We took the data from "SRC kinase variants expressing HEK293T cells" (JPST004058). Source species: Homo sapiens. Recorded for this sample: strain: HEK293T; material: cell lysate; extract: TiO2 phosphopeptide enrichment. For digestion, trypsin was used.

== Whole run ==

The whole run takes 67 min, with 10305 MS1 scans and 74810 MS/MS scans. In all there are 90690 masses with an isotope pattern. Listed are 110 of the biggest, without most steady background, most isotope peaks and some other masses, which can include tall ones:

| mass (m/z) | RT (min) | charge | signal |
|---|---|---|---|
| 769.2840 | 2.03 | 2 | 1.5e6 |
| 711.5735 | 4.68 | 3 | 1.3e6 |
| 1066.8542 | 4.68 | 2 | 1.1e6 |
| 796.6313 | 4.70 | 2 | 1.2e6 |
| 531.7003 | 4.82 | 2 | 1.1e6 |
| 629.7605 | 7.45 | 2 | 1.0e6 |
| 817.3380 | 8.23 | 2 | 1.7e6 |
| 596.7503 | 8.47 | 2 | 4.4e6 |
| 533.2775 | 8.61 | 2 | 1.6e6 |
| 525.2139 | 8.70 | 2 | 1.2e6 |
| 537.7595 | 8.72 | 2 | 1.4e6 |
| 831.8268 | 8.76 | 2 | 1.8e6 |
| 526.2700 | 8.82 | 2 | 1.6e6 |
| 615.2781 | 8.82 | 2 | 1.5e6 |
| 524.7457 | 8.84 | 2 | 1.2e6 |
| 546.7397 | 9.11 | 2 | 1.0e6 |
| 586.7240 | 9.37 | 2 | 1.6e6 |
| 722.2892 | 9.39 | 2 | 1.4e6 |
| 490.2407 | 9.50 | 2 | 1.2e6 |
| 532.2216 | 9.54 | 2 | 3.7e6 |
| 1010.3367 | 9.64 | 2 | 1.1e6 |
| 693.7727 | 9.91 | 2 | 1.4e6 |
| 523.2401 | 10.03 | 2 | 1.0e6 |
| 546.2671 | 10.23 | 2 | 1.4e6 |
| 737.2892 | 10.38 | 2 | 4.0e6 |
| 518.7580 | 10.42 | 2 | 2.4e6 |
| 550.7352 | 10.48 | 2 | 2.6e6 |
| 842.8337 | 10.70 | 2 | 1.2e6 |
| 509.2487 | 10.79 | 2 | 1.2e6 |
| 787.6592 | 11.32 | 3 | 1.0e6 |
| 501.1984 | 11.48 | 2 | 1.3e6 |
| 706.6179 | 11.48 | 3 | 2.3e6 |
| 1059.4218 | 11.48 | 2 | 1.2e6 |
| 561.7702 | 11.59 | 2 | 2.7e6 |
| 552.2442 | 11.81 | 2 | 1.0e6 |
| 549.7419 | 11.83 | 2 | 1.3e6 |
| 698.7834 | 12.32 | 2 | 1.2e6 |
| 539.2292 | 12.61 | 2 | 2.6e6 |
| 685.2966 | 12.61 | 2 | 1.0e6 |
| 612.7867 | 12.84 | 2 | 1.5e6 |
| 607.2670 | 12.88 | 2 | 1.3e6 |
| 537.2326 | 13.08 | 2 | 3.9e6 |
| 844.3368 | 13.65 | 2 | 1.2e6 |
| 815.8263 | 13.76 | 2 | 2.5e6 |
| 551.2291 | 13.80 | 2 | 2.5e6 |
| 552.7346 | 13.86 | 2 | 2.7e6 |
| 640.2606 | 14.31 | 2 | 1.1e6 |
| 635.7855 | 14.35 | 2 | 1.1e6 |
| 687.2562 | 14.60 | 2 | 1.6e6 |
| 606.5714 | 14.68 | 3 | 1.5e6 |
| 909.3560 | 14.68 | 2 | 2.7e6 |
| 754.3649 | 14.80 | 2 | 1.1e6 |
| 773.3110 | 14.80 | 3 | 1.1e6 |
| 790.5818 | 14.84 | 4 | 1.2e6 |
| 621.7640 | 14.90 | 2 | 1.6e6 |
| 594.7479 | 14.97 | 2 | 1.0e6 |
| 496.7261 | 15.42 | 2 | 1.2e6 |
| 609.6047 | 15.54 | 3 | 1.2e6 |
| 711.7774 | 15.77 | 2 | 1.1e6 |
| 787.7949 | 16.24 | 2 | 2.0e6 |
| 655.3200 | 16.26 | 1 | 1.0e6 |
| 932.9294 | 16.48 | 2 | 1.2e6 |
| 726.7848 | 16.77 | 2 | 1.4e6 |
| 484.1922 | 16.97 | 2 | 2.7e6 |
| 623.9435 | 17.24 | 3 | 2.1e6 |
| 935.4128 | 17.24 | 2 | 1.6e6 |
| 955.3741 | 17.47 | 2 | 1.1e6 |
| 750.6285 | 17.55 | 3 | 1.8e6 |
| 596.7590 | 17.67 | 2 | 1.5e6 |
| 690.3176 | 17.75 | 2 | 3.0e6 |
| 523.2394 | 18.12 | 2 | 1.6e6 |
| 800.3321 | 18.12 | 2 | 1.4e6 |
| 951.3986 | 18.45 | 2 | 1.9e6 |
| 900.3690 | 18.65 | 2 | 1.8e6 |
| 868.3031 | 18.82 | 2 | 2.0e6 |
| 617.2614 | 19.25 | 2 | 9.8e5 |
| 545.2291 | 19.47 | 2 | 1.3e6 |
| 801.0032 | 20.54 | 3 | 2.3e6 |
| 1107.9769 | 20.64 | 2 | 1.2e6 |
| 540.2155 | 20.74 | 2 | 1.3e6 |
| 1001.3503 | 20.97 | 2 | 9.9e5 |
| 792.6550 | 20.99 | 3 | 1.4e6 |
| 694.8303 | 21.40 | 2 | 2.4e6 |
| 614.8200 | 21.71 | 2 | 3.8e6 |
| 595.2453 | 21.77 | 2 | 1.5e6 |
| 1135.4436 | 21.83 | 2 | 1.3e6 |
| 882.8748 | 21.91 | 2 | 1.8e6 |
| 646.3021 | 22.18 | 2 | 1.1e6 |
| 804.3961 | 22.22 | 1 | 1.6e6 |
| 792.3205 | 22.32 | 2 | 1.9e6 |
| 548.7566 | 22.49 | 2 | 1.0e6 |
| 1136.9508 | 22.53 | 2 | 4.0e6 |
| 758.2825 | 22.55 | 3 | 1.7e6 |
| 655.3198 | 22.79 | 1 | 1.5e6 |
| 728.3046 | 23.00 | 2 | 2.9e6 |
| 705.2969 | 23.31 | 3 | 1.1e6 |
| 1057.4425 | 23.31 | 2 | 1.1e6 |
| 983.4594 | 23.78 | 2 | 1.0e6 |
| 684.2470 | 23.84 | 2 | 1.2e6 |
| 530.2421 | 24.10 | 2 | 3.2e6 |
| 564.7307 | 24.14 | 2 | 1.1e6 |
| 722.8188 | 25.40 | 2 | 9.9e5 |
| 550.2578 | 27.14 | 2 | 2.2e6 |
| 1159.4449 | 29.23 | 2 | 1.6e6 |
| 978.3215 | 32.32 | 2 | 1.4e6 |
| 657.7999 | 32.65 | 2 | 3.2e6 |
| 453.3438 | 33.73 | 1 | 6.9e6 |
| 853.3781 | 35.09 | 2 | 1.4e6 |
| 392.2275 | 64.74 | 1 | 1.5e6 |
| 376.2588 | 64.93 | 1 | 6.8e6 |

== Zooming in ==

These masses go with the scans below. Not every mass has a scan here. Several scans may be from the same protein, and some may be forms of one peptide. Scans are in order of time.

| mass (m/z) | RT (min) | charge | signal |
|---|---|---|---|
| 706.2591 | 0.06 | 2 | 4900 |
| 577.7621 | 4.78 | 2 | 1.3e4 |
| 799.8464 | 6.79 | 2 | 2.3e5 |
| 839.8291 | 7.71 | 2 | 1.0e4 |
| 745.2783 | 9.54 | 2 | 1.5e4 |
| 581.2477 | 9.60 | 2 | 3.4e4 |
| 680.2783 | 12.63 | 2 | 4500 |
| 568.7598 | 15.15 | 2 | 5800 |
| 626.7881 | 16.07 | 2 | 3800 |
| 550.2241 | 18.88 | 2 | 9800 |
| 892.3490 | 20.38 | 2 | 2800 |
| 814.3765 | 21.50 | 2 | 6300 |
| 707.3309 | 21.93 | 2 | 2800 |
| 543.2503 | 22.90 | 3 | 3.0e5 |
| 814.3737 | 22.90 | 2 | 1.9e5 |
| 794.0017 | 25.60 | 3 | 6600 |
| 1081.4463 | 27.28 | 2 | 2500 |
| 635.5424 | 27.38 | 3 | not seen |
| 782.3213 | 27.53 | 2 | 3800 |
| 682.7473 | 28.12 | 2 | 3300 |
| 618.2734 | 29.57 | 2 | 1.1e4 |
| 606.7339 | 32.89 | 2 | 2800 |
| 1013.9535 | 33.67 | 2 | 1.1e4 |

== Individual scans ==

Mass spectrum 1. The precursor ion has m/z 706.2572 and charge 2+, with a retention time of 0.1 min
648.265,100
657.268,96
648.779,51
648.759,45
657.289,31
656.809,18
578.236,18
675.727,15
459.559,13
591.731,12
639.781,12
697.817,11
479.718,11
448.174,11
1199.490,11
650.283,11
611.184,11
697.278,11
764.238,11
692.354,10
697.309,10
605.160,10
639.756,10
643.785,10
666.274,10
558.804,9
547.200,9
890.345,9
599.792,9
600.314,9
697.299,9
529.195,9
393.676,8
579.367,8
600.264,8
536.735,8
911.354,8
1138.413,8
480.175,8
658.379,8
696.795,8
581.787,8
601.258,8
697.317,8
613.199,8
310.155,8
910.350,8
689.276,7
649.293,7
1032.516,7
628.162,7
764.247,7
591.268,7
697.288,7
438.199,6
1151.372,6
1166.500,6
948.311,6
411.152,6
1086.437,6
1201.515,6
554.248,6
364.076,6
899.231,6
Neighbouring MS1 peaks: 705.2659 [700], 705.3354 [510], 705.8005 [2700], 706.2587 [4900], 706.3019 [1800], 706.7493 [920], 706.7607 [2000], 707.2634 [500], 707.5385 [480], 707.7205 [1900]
Call: ASS(ph)DADHGAEEDK (85%); another sequence or form (15%)
From: Protein Aster-A (GRAMD1A, Q96CP6)
Peak labels: 529.195 = b6-H3PO4; 578.236 = y11-H3PO4^2+; 591.268 = y5; 657.268 = prec-H3PO4^2+; 764.238 = b7; 1086.437 = y10

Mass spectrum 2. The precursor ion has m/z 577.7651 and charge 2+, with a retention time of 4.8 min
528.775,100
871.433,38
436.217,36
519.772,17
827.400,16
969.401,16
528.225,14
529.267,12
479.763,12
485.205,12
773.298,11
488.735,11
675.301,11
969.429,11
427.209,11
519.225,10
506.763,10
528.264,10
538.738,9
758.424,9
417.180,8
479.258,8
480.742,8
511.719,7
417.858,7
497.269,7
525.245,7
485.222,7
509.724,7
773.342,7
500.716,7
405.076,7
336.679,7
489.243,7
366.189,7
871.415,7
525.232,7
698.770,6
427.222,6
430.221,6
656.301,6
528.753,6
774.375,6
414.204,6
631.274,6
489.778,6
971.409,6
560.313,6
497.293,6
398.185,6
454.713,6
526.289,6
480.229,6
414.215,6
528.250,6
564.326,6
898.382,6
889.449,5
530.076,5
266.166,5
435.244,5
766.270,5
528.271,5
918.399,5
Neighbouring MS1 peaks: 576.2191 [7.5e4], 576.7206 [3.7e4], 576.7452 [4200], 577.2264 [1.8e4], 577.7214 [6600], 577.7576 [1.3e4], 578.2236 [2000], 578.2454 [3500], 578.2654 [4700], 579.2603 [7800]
Call: GKPVDS(ph)QTSR (50%); GKPVDSQTS(ph)R (25%); GKPVDSQT(ph)SR (15%)
These differ only in where the modification sits.
From: HBS1-like protein (HBS1L, Q9Y450)
Peak labels (best match): 436.217 = y8-H3PO4^2+; 479.258 = b5-H2O; 485.205 = y8^2+; 497.269 = b5; 528.775 = prec-H3PO4^2+; 675.301 = y6-H3PO4; 773.298 = y6; 774.375 = y7-H3PO4; 871.433 = y8-H3PO4; 969.401 = y8

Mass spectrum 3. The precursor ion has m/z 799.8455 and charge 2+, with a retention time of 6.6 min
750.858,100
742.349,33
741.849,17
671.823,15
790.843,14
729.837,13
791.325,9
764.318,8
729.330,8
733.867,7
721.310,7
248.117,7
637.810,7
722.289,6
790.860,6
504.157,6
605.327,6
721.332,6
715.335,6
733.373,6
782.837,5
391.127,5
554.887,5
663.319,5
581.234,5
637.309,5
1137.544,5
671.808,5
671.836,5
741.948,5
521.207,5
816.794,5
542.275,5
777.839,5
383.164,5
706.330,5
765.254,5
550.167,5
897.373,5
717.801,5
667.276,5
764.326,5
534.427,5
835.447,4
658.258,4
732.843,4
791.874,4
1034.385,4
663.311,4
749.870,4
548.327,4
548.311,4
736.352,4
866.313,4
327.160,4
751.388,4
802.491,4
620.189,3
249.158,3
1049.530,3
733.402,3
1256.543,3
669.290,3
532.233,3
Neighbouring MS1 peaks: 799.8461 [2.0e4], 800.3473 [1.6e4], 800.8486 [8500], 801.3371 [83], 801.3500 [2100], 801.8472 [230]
Call: ASSHS(ph)SQTQGGGSVTK (55%); ASS(ph)HSSQTQGGGSVTK (40%)
These differ only in where the modification sits.
From: Prelamin-A/C (LMNA, P02545)
Peak labels (best match): 383.164 = b4; 548.311 = y6; 550.167 = b5; 605.327 = y7; 667.276 = b7-H3PO4; 671.823 = y14-H3PO4^2+; 715.335 = y15-H3PO4^2+; 733.373 = y8; 750.858 = prec-H3PO4^2+; 764.326 = y15^2+; 765.254 = b7; 790.843 = prec-H2O^2+; 791.325 = prec-NH3^2+; 866.313 = b8; 1049.530 = y11

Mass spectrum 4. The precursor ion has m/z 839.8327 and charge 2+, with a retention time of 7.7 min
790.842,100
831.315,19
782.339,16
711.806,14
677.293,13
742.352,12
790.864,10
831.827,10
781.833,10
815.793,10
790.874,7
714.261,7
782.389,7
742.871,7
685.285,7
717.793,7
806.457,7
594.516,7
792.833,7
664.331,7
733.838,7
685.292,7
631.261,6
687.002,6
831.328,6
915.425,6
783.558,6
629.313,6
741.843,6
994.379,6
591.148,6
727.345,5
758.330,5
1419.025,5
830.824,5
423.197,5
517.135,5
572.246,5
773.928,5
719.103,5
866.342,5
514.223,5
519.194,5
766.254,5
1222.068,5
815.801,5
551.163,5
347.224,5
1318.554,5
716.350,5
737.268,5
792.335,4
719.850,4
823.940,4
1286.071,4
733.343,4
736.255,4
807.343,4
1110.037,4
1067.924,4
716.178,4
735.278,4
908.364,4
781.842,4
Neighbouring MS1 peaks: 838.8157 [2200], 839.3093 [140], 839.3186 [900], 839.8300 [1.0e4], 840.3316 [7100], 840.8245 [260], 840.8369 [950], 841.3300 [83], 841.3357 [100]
Call: ASS(ph)HSSQTQGGGS(ph)VTK (30%); ASS(ph)HS(ph)SQTQGGGSVTK (15%); ASS(ph)HSS(ph)QTQGGGSVTK (10%); ASS(ph)HSSQTQGGGSVT(ph)K (10%); another sequence or form (35%)
These differ only in where the modification sits.
From: Prelamin-A/C (LMNA, P02545), if the peptide is right
Peak labels (best match): 347.224 = y3; 514.223 = y4; 677.293 = y13^2+; 685.292 = y7; 711.806 = y14-H3PO4^2+; 717.793 = b15-H3PO4^2+; 790.842 = prec-H3PO4^2+; 830.824 = prec-H2O^2+; 831.315 = prec-NH3^2+; 831.328 = prec-H2O^2+ M+1; 831.827 = prec-H2O^2+ M+2; 994.379 = b9

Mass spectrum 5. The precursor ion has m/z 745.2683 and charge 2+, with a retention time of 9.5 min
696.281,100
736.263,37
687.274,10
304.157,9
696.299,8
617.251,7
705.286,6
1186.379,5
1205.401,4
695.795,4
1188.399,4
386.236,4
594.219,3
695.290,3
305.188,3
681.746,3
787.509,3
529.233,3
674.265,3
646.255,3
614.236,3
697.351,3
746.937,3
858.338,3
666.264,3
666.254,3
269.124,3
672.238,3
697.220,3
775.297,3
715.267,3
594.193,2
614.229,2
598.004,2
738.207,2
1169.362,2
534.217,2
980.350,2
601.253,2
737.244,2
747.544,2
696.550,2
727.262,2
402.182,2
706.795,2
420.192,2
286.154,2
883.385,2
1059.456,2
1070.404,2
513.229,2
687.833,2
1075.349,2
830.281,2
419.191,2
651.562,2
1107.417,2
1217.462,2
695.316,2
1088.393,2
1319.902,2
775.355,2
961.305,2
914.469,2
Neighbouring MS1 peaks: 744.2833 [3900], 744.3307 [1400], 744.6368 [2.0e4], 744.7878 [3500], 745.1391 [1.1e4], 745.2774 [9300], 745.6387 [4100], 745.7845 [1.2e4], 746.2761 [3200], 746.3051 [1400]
Call: ERENMDT(ph)DDER (99%)
From: 60S ribosomal export protein NMD3 (NMD3, Q96D46)
Peak labels: 269.124 = b2-NH3; 286.154 = b2; 304.157 = y2; 419.191 = y3; 529.233 = b4; 534.217 = y4; 594.193 = y9-NH3^2+; 617.251 = y5-H3PO4; 672.238 = y10-NH3^2+; 696.281 = prec-H3PO4^2+; 697.220 = y5-H2O; 736.263 = prec-H2O^2+; 775.297 = b6; 858.338 = b7-H3PO4; 961.305 = y7; 1075.349 = y8; 1088.393 = b9-H3PO4; 1169.362 = b9-NH3; 1186.379 = b9; 1217.462 = b10-H3PO4

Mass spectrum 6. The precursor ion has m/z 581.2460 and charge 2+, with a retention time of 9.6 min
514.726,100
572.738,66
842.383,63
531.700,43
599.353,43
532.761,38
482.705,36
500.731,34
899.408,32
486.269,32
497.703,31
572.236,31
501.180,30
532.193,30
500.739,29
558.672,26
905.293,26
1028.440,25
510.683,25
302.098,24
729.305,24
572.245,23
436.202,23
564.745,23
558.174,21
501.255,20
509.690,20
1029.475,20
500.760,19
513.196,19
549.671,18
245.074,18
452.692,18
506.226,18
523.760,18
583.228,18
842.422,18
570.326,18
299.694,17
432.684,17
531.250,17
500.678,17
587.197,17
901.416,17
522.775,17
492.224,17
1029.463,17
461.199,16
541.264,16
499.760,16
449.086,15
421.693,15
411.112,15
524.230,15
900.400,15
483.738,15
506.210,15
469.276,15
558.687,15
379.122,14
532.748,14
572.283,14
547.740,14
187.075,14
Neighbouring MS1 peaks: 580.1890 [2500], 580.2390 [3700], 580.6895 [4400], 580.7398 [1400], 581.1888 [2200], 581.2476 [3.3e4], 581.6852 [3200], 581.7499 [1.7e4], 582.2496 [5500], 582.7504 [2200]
Call: KKNDIY(ph)GED (99%)
From: Rab GDP dissociation inhibitor beta (GDI2, P50395)
Peak labels: 245.074 = y2-H2O; 302.098 = y3-H2O; 421.693 = b6^2+; 486.269 = b4; 506.210 = b8-NH3^2+; 514.726 = b8^2+; 572.236 = prec-H2O^2+; 572.738 = prec-NH3^2+; 599.353 = b5; 842.383 = b6; 899.408 = b7; 905.293 = y7; 1028.440 = b8

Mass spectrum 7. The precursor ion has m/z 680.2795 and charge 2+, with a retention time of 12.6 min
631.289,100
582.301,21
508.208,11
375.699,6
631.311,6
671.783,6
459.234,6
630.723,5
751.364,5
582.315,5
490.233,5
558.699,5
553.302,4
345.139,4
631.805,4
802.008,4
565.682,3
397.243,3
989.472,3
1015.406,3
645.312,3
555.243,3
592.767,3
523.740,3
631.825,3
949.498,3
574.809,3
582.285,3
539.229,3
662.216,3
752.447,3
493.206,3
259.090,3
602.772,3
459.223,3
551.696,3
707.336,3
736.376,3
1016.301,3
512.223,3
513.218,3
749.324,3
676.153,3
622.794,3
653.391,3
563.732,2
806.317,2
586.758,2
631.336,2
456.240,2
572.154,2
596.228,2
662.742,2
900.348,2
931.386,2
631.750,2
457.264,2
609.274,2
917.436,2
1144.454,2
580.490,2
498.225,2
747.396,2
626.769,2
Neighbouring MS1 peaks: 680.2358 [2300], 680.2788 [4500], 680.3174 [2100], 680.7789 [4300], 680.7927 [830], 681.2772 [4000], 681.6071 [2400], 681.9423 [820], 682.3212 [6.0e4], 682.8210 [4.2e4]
Call: SQEPS(ph)PVGS(ph)RR (99%)
From: Protein Aster-A (GRAMD1A, Q96CP6)
Peak labels: 345.139 = b3; 457.264 = y4-H3PO4; 459.223 = y8-H3PO4^2+; 498.225 = y3; 508.208 = y8^2+; 523.740 = y9-H3PO4^2+; 555.243 = y4; 563.732 = y9-H2O^2+; 631.289 = prec-H3PO4^2+; 653.391 = y6-H3PO4; 707.336 = b7-H3PO4; 751.364 = y6; 900.348 = y7-H2O; 917.436 = y8-H3PO4; 1015.406 = y8; 1144.454 = y9

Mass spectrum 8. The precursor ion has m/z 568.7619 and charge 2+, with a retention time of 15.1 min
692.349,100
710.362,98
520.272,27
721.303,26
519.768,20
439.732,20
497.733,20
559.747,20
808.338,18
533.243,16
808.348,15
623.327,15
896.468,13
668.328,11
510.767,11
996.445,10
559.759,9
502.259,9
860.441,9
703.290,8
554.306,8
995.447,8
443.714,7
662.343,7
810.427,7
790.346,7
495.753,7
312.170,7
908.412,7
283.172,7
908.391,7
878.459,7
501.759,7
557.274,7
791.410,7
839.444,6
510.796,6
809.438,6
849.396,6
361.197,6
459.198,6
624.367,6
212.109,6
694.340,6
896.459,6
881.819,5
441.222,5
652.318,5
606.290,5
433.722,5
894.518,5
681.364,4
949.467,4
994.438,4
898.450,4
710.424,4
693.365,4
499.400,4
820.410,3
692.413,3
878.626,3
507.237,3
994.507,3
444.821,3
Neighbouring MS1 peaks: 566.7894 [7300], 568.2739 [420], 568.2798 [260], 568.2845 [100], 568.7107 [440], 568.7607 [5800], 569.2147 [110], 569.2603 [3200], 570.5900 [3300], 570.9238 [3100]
Call: AASVSS(ph)LHER (99%)
From: Kinesin-like protein KIF1A (KIF1A, Q12756)
Peak labels: 312.170 = y5-H3PO4^2+; 441.222 = y3; 519.768 = prec-H3PO4^2+; 533.243 = y9^2+; 554.306 = y4; 559.759 = prec-H2O^2+; 623.327 = y5-H3PO4; 703.290 = y5-H2O; 710.362 = y6-H3PO4; 721.303 = y5; 808.338 = y6; 896.459 = y8-H3PO4; 994.438 = y8

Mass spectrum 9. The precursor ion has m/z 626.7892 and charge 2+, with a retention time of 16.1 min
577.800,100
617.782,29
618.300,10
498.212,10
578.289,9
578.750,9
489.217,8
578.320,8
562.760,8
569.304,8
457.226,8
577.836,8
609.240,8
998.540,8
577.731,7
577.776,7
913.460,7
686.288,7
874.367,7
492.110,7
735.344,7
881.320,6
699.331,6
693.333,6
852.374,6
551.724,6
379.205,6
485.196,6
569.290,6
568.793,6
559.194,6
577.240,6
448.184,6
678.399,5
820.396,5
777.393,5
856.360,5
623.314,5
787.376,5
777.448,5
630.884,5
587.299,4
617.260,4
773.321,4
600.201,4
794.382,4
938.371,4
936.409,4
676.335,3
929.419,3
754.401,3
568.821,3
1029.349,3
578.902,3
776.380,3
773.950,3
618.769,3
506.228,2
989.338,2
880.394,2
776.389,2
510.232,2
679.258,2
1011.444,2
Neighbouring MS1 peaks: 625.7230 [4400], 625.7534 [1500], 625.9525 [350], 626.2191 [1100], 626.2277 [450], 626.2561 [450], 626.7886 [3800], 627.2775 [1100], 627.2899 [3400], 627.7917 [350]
Call: AGIHTSGS(ph)LSSR (35%); AGIHTSGSLS(ph)SR (35%); AGIHTSGSLSS(ph)R (25%)
These differ only in where the modification sits.
From: Protein Aster-A (GRAMD1A, Q96CP6)
Peak labels (best match): 379.205 = b4; 457.226 = y9-H3PO4^2+; 562.760 = y10^2+; 577.800 = prec-H3PO4^2+; 617.782 = prec-H2O^2+; 686.288 = y6; 693.333 = b8-H3PO4; 773.321 = y7; 776.389 = y8-H3PO4; 856.360 = y8-H2O; 874.367 = y8; 913.460 = y9-H3PO4

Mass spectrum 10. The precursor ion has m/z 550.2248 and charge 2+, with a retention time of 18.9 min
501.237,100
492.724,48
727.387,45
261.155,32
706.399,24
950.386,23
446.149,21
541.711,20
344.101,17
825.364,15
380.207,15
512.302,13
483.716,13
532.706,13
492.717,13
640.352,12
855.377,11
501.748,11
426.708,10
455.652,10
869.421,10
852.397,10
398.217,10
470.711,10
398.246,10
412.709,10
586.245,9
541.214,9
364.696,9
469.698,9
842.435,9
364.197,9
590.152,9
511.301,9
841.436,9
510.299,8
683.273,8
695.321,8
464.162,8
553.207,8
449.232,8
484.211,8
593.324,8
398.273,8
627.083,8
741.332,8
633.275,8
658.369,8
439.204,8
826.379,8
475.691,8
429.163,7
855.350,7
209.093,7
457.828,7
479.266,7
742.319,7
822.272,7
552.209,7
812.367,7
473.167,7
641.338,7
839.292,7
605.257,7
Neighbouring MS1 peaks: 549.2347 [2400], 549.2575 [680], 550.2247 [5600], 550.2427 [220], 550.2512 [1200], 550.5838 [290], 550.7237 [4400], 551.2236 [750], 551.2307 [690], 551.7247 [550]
Call: C(cam)NS(ph)FLHNK (99%)
From: Mitogen-activated protein kinase kinase kinase 20 (MAP3K20, Q9NYL2)
Peak labels: 261.155 = y2; 344.101 = b3-H3PO4; 364.197 = y6-H3PO4^2+; 380.207 = y3-H2O; 398.217 = y3; 501.237 = prec-H3PO4^2+; 511.301 = y4; 541.214 = prec-H2O^2+; 541.711 = prec-NH3^2+; 641.338 = y5-NH3; 658.369 = y5; 727.387 = y6-H3PO4; 822.272 = b6-NH3; 825.364 = y6; 839.292 = b6; 841.436 = y7-H3PO4; 842.435 = y7-H3PO4 M+1; 855.350 = b7-H3PO4

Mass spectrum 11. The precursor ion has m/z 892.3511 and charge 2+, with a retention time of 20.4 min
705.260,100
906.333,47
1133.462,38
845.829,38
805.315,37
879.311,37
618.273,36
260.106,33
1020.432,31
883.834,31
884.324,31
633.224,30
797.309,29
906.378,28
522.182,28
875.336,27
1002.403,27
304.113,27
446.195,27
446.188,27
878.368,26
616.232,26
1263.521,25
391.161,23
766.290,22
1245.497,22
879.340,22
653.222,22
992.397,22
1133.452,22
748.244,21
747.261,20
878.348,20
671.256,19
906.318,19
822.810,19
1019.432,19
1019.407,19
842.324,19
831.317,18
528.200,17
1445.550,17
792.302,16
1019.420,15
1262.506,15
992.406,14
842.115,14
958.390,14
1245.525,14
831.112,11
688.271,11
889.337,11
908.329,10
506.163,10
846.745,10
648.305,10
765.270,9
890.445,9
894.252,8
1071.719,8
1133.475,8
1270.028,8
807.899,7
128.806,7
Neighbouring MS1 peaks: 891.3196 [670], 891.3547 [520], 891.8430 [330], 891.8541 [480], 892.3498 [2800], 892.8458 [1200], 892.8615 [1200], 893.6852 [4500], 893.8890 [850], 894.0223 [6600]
Call: SSESMENINSGY(ph)ETR (99%)
From: Inactive histone-lysine N-methyltransferase 2E (KMT2E, Q8IZD2)
Peak labels: 304.113 = b3; 522.182 = b5; 633.224 = b6-H2O; 688.271 = y11-H2O^2+; 705.260 = y5; 747.261 = b7-H2O; 748.244 = b7-NH3; 765.270 = b7; 805.315 = y13^2+; 878.348 = b8; 883.834 = prec-NH3^2+; 906.333 = y7; 992.397 = b9; 1002.403 = y8-NH3; 1019.420 = y8; 1133.462 = y9; 1262.506 = y10

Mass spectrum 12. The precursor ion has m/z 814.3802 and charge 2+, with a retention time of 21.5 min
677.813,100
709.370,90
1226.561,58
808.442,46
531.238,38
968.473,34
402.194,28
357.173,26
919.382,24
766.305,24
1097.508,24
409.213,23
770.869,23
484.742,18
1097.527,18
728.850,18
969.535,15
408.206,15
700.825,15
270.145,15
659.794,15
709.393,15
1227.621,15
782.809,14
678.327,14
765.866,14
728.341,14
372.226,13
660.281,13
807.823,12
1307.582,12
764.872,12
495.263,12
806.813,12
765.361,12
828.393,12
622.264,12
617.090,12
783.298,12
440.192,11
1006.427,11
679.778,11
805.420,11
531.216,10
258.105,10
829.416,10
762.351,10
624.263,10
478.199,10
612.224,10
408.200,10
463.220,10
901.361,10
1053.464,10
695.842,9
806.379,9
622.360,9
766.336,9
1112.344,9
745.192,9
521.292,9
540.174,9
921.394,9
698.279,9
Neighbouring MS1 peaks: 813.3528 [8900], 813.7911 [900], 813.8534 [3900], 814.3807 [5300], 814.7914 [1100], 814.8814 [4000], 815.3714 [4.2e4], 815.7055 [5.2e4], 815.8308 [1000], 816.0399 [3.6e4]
Call: SSVQEEC(cam)VSTISSSK (99%)
From: tRNA methyltransferase 10 homolog C (TRMT10C, Q7L0Y3)
Peak labels: 402.194 = b4; 408.206 = y4; 484.742 = y9^2+; 521.292 = y5; 531.238 = b5; 660.281 = b6; 677.813 = y12^2+; 709.370 = y7; 762.351 = y14-NH3^2+; 770.869 = y14^2+; 808.442 = y8; 901.361 = b8-H2O; 919.382 = b8; 968.473 = y9; 1006.427 = b9; 1097.508 = y10; 1226.561 = y11; 1307.582 = b12

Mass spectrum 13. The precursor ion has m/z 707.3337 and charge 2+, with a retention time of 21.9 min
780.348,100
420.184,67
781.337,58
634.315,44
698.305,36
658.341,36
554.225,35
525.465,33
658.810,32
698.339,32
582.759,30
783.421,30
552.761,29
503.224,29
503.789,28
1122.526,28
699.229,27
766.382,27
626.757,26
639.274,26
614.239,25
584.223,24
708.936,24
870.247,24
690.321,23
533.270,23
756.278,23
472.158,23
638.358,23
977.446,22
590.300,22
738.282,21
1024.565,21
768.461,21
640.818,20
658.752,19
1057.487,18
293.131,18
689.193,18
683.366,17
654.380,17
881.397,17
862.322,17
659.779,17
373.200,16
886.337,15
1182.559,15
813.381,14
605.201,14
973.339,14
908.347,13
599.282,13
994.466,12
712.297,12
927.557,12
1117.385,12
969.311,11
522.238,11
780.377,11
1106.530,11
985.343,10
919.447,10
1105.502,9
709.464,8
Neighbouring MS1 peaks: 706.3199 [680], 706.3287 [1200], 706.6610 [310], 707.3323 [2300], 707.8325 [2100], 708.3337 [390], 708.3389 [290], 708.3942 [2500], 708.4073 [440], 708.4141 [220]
Call: YQQITPVNQS(ph)R (99%)
From: Mitogen-activated protein kinase kinase kinase 20 (MAP3K20, Q9NYL2)
Peak labels: 420.184 = b3; 533.270 = b4; 552.761 = y9-H2O^2+; 584.223 = y4; 634.315 = b5; 658.341 = prec-H3PO4^2+; 780.348 = y6; 783.421 = y7-H3PO4; 881.397 = y7; 977.446 = y8-NH3; 994.466 = y8; 1024.565 = y9-H3PO4; 1105.502 = y9-NH3; 1122.526 = y9

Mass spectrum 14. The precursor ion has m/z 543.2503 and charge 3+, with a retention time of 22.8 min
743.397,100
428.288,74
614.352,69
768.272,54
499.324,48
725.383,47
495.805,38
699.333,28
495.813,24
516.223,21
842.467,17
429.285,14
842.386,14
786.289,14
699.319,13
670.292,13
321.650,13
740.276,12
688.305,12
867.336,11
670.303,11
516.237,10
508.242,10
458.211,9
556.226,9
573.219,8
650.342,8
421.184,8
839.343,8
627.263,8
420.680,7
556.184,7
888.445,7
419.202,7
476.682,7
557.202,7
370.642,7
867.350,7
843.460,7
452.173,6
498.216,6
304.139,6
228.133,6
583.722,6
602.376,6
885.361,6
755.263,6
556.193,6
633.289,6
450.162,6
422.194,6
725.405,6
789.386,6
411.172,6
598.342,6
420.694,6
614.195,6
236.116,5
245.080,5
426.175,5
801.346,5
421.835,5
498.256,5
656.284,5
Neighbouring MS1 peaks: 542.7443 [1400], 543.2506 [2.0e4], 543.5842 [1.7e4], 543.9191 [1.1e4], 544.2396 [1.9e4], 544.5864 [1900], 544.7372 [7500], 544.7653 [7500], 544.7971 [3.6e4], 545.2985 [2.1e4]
Call: ETPHS(ph)PGVEDAPIAK (90%)
From: LIM domain and actin-binding protein 1 (LIMA1, Q9UHB6)
Peak labels: 245.080 = internal ED; 428.288 = y4; 499.324 = y5; 516.223 = b10-H3PO4^2+; 556.193 = internal PHS(ph)PG; 614.195 = b5-H2O; 614.352 = y6; 650.342 = y13-H3PO4^2+; 688.305 = b7-H3PO4; 699.333 = y13^2+; 725.383 = y7-H2O; 743.397 = y7; 768.272 = b7-H2O; 786.289 = b7; 842.467 = y8; 867.336 = b8-H2O; 885.361 = b8

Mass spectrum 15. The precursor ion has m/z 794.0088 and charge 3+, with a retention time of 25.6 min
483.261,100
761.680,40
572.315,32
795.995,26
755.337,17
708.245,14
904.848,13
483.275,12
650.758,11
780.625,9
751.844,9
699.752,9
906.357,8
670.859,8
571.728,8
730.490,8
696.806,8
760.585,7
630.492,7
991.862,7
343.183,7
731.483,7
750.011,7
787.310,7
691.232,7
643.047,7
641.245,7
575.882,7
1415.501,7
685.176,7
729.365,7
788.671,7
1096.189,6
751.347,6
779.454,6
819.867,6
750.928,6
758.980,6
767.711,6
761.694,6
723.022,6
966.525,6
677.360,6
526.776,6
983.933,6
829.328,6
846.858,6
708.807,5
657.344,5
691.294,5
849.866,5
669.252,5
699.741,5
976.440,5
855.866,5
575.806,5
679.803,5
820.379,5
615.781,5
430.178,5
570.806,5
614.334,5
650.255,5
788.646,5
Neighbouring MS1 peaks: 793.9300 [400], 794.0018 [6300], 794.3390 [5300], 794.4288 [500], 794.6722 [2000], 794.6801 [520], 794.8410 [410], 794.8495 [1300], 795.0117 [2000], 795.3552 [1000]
Call: EHYPVSS(ph)PSS(ph)PSPPAQPGGVSR (20%); EHYPVS(ph)SPSS(ph)PSPPAQPGGVSR (10%); EHYPVS(ph)S(ph)PSSPSPPAQPGGVSR (5%); EHYPVSS(ph)PS(ph)SPSPPAQPGGVSR (5%); another sequence or form (60%)
These differ only in where the modification sits.
From: Ankyrin repeat domain-containing protein 17 (ANKRD17, O75179), if the peptide is right
Peak labels (best match): 430.178 = b3; 483.261 = y10^2+; 526.776 = y11^2+; 572.315 = y6; 708.245 = b12^2+; 855.866 = b16-H3PO4^2+; 904.848 = b16^2+; 1415.501 = b12

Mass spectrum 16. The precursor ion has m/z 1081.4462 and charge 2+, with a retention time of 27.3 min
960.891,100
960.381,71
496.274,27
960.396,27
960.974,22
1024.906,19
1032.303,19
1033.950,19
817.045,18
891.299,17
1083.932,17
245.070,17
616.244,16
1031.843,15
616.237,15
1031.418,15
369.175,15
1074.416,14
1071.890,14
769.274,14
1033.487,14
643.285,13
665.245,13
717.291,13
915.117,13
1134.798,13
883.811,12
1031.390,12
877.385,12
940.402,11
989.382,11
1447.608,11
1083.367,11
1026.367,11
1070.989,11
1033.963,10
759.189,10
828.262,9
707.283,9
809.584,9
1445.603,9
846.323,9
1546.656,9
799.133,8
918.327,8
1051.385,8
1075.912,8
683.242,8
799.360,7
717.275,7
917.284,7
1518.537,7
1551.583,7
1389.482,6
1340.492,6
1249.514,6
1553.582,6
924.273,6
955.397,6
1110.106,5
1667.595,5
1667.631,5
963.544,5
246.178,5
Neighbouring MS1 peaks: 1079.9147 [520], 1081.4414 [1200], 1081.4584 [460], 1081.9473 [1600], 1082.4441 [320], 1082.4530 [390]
Call: IEPGVDPDDTYNETPY(ph)EK (90%)
From: Aminopeptidase B (RNPEP, Q9H4A4)
Peak labels: 369.175 = internal PGVD; 496.274 = b5; 616.237 = y4; 717.291 = y5; 846.323 = y6; 960.381 = y7; 1024.906 = y17^2+; 1445.603 = b13; 1546.656 = b14; 1551.583 = y12

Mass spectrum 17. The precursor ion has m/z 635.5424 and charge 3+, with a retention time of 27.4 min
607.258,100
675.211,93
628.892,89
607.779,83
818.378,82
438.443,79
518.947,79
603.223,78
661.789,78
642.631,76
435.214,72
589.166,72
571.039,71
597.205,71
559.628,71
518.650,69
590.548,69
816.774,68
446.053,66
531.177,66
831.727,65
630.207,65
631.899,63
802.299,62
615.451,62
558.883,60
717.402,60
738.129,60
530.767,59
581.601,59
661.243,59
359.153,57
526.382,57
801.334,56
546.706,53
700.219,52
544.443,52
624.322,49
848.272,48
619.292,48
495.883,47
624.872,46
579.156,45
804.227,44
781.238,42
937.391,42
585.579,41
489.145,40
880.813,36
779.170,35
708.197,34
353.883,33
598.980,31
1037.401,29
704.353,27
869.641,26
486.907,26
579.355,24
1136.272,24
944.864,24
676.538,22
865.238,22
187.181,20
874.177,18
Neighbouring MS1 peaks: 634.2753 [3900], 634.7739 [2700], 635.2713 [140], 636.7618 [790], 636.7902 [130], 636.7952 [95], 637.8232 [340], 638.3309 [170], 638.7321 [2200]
Call: no peptide assigned

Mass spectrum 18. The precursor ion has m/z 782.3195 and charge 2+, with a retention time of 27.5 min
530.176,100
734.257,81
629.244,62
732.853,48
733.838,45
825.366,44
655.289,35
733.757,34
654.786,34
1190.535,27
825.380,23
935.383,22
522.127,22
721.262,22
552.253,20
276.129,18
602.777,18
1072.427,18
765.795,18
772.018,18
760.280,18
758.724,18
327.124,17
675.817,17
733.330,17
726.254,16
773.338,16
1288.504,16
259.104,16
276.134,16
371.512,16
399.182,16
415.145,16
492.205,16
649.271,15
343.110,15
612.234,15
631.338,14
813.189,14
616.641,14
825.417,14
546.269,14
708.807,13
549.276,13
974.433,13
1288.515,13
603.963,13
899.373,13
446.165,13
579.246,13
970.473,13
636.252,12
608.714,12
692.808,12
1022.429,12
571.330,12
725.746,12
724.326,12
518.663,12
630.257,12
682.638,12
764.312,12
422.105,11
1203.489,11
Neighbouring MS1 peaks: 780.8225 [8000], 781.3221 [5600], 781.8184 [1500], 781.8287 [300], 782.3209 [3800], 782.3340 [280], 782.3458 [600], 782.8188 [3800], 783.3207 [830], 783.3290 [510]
Call: FQSESC(cam)PVVGMS(ph)R (99%)
From: Kinesin-like protein KIF1A (KIF1A, Q12756)
Peak labels: 259.104 = b2-NH3; 276.134 = b2; 492.205 = b4; 530.176 = y4; 552.253 = y10-H3PO4^2+; 579.246 = b5; 629.244 = y5; 636.252 = y11-NH3^2+; 721.262 = b6-H2O; 733.330 = prec-H3PO4^2+; 825.366 = y7; 935.383 = b8; 1072.427 = y9; 1190.535 = y11-H3PO4; 1288.504 = y11

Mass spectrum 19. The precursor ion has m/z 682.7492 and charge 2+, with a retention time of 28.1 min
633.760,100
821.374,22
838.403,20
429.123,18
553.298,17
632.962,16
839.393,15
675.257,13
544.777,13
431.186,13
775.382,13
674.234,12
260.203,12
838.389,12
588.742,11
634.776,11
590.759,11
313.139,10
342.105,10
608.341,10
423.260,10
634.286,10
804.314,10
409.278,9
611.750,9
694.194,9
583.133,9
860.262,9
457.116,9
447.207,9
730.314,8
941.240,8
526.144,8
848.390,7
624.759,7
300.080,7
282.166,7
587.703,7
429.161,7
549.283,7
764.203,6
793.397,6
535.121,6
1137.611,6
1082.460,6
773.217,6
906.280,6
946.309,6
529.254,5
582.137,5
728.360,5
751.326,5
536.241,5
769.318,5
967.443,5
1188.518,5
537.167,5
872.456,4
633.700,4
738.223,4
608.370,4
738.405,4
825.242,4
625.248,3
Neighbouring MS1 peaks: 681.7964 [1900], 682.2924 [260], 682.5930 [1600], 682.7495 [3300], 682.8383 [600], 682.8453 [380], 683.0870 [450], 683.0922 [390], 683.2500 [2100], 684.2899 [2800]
Call: DS(ph)DEDDNSFLK (99%)
From: LIM domain and actin-binding protein 1 (LIMA1, Q9UHB6)
Peak labels: 300.080 = b3-H3PO4; 429.123 = b4-H3PO4; 608.341 = y5; 633.760 = prec-H3PO4^2+; 674.234 = prec-NH3^2+; 773.217 = b7-H3PO4; 821.374 = y7-NH3; 838.389 = y7; 860.262 = b8-H3PO4; 967.443 = y8; 1082.460 = y9

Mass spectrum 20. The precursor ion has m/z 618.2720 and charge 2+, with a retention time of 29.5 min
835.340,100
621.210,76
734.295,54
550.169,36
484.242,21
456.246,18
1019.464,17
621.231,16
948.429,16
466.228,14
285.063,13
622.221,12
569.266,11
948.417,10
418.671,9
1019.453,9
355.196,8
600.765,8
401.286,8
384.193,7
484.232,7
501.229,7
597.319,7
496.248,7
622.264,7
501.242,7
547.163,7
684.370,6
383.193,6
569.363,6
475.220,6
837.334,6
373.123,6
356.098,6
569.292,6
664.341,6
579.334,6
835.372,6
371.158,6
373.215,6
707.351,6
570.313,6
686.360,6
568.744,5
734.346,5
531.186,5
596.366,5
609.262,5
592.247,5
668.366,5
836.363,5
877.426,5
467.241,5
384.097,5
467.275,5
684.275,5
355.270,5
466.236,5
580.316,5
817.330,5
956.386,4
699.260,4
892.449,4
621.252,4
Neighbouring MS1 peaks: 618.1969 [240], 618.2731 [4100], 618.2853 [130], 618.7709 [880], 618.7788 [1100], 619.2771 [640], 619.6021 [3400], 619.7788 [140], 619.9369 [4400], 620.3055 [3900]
Call: ESALTLAC(cam)Y(ph)K (99%)
From: Ankyrin repeat domain-containing protein 17 (ANKRD17, O75179) (or a close relative)
Peak labels: 383.193 = b4-H2O; 484.242 = b5-H2O; 501.229 = y8-H2O^2+; 550.169 = y3; 569.292 = prec-H3PO4^2+; 597.319 = b6-H2O; 609.262 = prec-H2O^2+; 621.210 = y4; 668.366 = b7-H2O; 686.360 = b7; 734.295 = y5; 817.330 = y6-H2O; 835.340 = y6; 948.429 = y7; 1019.464 = y8

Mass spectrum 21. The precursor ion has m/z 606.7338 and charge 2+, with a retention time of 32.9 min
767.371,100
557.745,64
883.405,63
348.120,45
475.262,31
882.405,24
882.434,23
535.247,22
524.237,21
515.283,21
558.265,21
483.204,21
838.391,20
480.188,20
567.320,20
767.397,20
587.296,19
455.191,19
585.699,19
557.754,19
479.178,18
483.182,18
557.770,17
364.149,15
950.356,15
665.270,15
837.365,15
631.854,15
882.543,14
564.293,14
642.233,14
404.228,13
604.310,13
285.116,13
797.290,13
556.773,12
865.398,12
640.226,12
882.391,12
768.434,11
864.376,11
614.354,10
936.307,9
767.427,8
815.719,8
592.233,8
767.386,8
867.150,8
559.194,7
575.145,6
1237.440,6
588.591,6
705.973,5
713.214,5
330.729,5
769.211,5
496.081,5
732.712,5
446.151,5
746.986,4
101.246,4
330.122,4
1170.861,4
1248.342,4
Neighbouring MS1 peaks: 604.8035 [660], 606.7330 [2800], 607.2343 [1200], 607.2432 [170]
Call: S(ph)YDYEAWAK (99%)
From: RNA polymerase II-associated protein 3 (RPAP3, Q9H6T3)
Peak labels: 348.120 = b3-H3PO4; 364.149 = internal YEA; 404.228 = y3; 475.262 = y4; 479.178 = internal DYEA; 557.745 = prec-H3PO4^2+; 604.310 = y5; 640.226 = b5-H3PO4; 767.371 = y6; 864.376 = y7-H2O; 882.405 = y7

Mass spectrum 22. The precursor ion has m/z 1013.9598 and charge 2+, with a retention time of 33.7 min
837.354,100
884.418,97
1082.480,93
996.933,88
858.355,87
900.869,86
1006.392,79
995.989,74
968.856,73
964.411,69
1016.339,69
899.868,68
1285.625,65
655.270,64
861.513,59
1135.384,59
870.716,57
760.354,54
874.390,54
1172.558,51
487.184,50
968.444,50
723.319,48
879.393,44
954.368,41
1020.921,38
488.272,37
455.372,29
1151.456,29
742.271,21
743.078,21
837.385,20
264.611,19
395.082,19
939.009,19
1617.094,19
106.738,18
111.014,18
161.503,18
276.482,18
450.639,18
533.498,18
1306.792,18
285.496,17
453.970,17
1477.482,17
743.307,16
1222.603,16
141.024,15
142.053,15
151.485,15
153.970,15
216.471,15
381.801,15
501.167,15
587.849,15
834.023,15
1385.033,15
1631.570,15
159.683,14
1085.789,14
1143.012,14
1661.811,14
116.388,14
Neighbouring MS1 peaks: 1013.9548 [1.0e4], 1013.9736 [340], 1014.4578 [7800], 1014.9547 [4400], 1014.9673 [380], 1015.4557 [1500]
Call: LLSSNEDDANILS(ph)SPTDR (50%); LLSSNEDDANILSS(ph)PTDR (30%); LLSSNEDDANILSSPT(ph)DR (10%)
These differ only in where the modification sits.
From: Mediator of RNA polymerase II transcription subunit 24 (MED24, O75448)
Peak labels (best match): 742.271 = y6; 837.354 = y7-H2O; 874.390 = b8; 900.869 = y16^2+; 968.444 = y8; 1082.480 = y9; 1172.558 = b11; 1285.625 = b12

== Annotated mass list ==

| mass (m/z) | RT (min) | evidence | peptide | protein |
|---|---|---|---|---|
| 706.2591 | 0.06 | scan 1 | ASS(ph)DADHGAEEDK | GRAMD1A |
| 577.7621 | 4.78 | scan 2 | GKPVDS(ph)QTSR (site uncertain) | HBS1L |
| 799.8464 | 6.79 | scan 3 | ASSHS(ph)SQTQGGGSVTK (site uncertain) | LMNA |
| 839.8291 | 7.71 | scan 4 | ASS(ph)HSSQTQGGGS(ph)VTK (only a guess) | LMNA, if the peptide is right |
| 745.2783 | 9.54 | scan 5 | ERENMDT(ph)DDER | NMD3 |
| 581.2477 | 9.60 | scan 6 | KKNDIY(ph)GED | GDI2 |
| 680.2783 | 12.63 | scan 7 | SQEPS(ph)PVGS(ph)RR | GRAMD1A |
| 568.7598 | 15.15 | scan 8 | AASVSS(ph)LHER | KIF1A |
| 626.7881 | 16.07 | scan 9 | AGIHTSGS(ph)LSSR (site uncertain) | GRAMD1A |
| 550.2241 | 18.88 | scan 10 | C(cam)NS(ph)FLHNK | MAP3K20 |
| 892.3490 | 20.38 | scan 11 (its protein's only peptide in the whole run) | SSESMENINSGY(ph)ETR | KMT2E (rests on one peptide) |
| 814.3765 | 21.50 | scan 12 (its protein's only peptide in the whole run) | SSVQEEC(cam)VSTISSSK | TRMT10C (rests on one peptide) |
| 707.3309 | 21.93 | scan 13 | YQQITPVNQS(ph)R | MAP3K20 |
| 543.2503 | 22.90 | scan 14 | ETPHS(ph)PGVEDAPIAK | LIMA1 |
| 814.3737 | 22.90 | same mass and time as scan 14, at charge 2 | ETPHS(ph)PGVEDAPIAK | LIMA1 |
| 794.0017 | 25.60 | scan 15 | EHYPVSS(ph)PSS(ph)PSPPAQPGGVSR (only a guess) | ANKRD17, if the peptide is right |
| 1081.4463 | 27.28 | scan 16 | IEPGVDPDDTYNETPY(ph)EK | RNPEP |
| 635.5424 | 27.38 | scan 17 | unlabelled | - |
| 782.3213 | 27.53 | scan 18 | FQSESC(cam)PVVGMS(ph)R | KIF1A |
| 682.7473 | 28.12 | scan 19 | DS(ph)DEDDNSFLK | LIMA1 |
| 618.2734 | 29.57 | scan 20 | ESALTLAC(cam)Y(ph)K | ANKRD17 (or a close relative) |
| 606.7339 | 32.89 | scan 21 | S(ph)YDYEAWAK | RPAP3 |
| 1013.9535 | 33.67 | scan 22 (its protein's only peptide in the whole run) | LLSSNEDDANILS(ph)SPTDR (site uncertain) | MED24 (rests on one peptide) |

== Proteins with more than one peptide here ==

- Scans 1, 7 and 9: 3 peptides of Protein Aster-A (GRAMD1A, Q96CP6). These scans cover residues 263-273, 283-295 and 579-590 of its 724 residues.
- Scans 8 and 18: 2 peptides of Kinesin-like protein KIF1A (KIF1A, Q12756). These scans cover residues 414-423 and 921-933 of its 1690 residues.
- Scans 10 and 13: 2 peptides of Mitogen-activated protein kinase kinase kinase 20 (MAP3K20, Q9NYL2). These scans cover residues 273-280 and 624-634 of its 800 residues.
- Scans 14 and 19: 2 peptides of LIM domain and actin-binding protein 1 (LIMA1, Q9UHB6). These scans cover residues 486-500 and 685-695 of its 759 residues.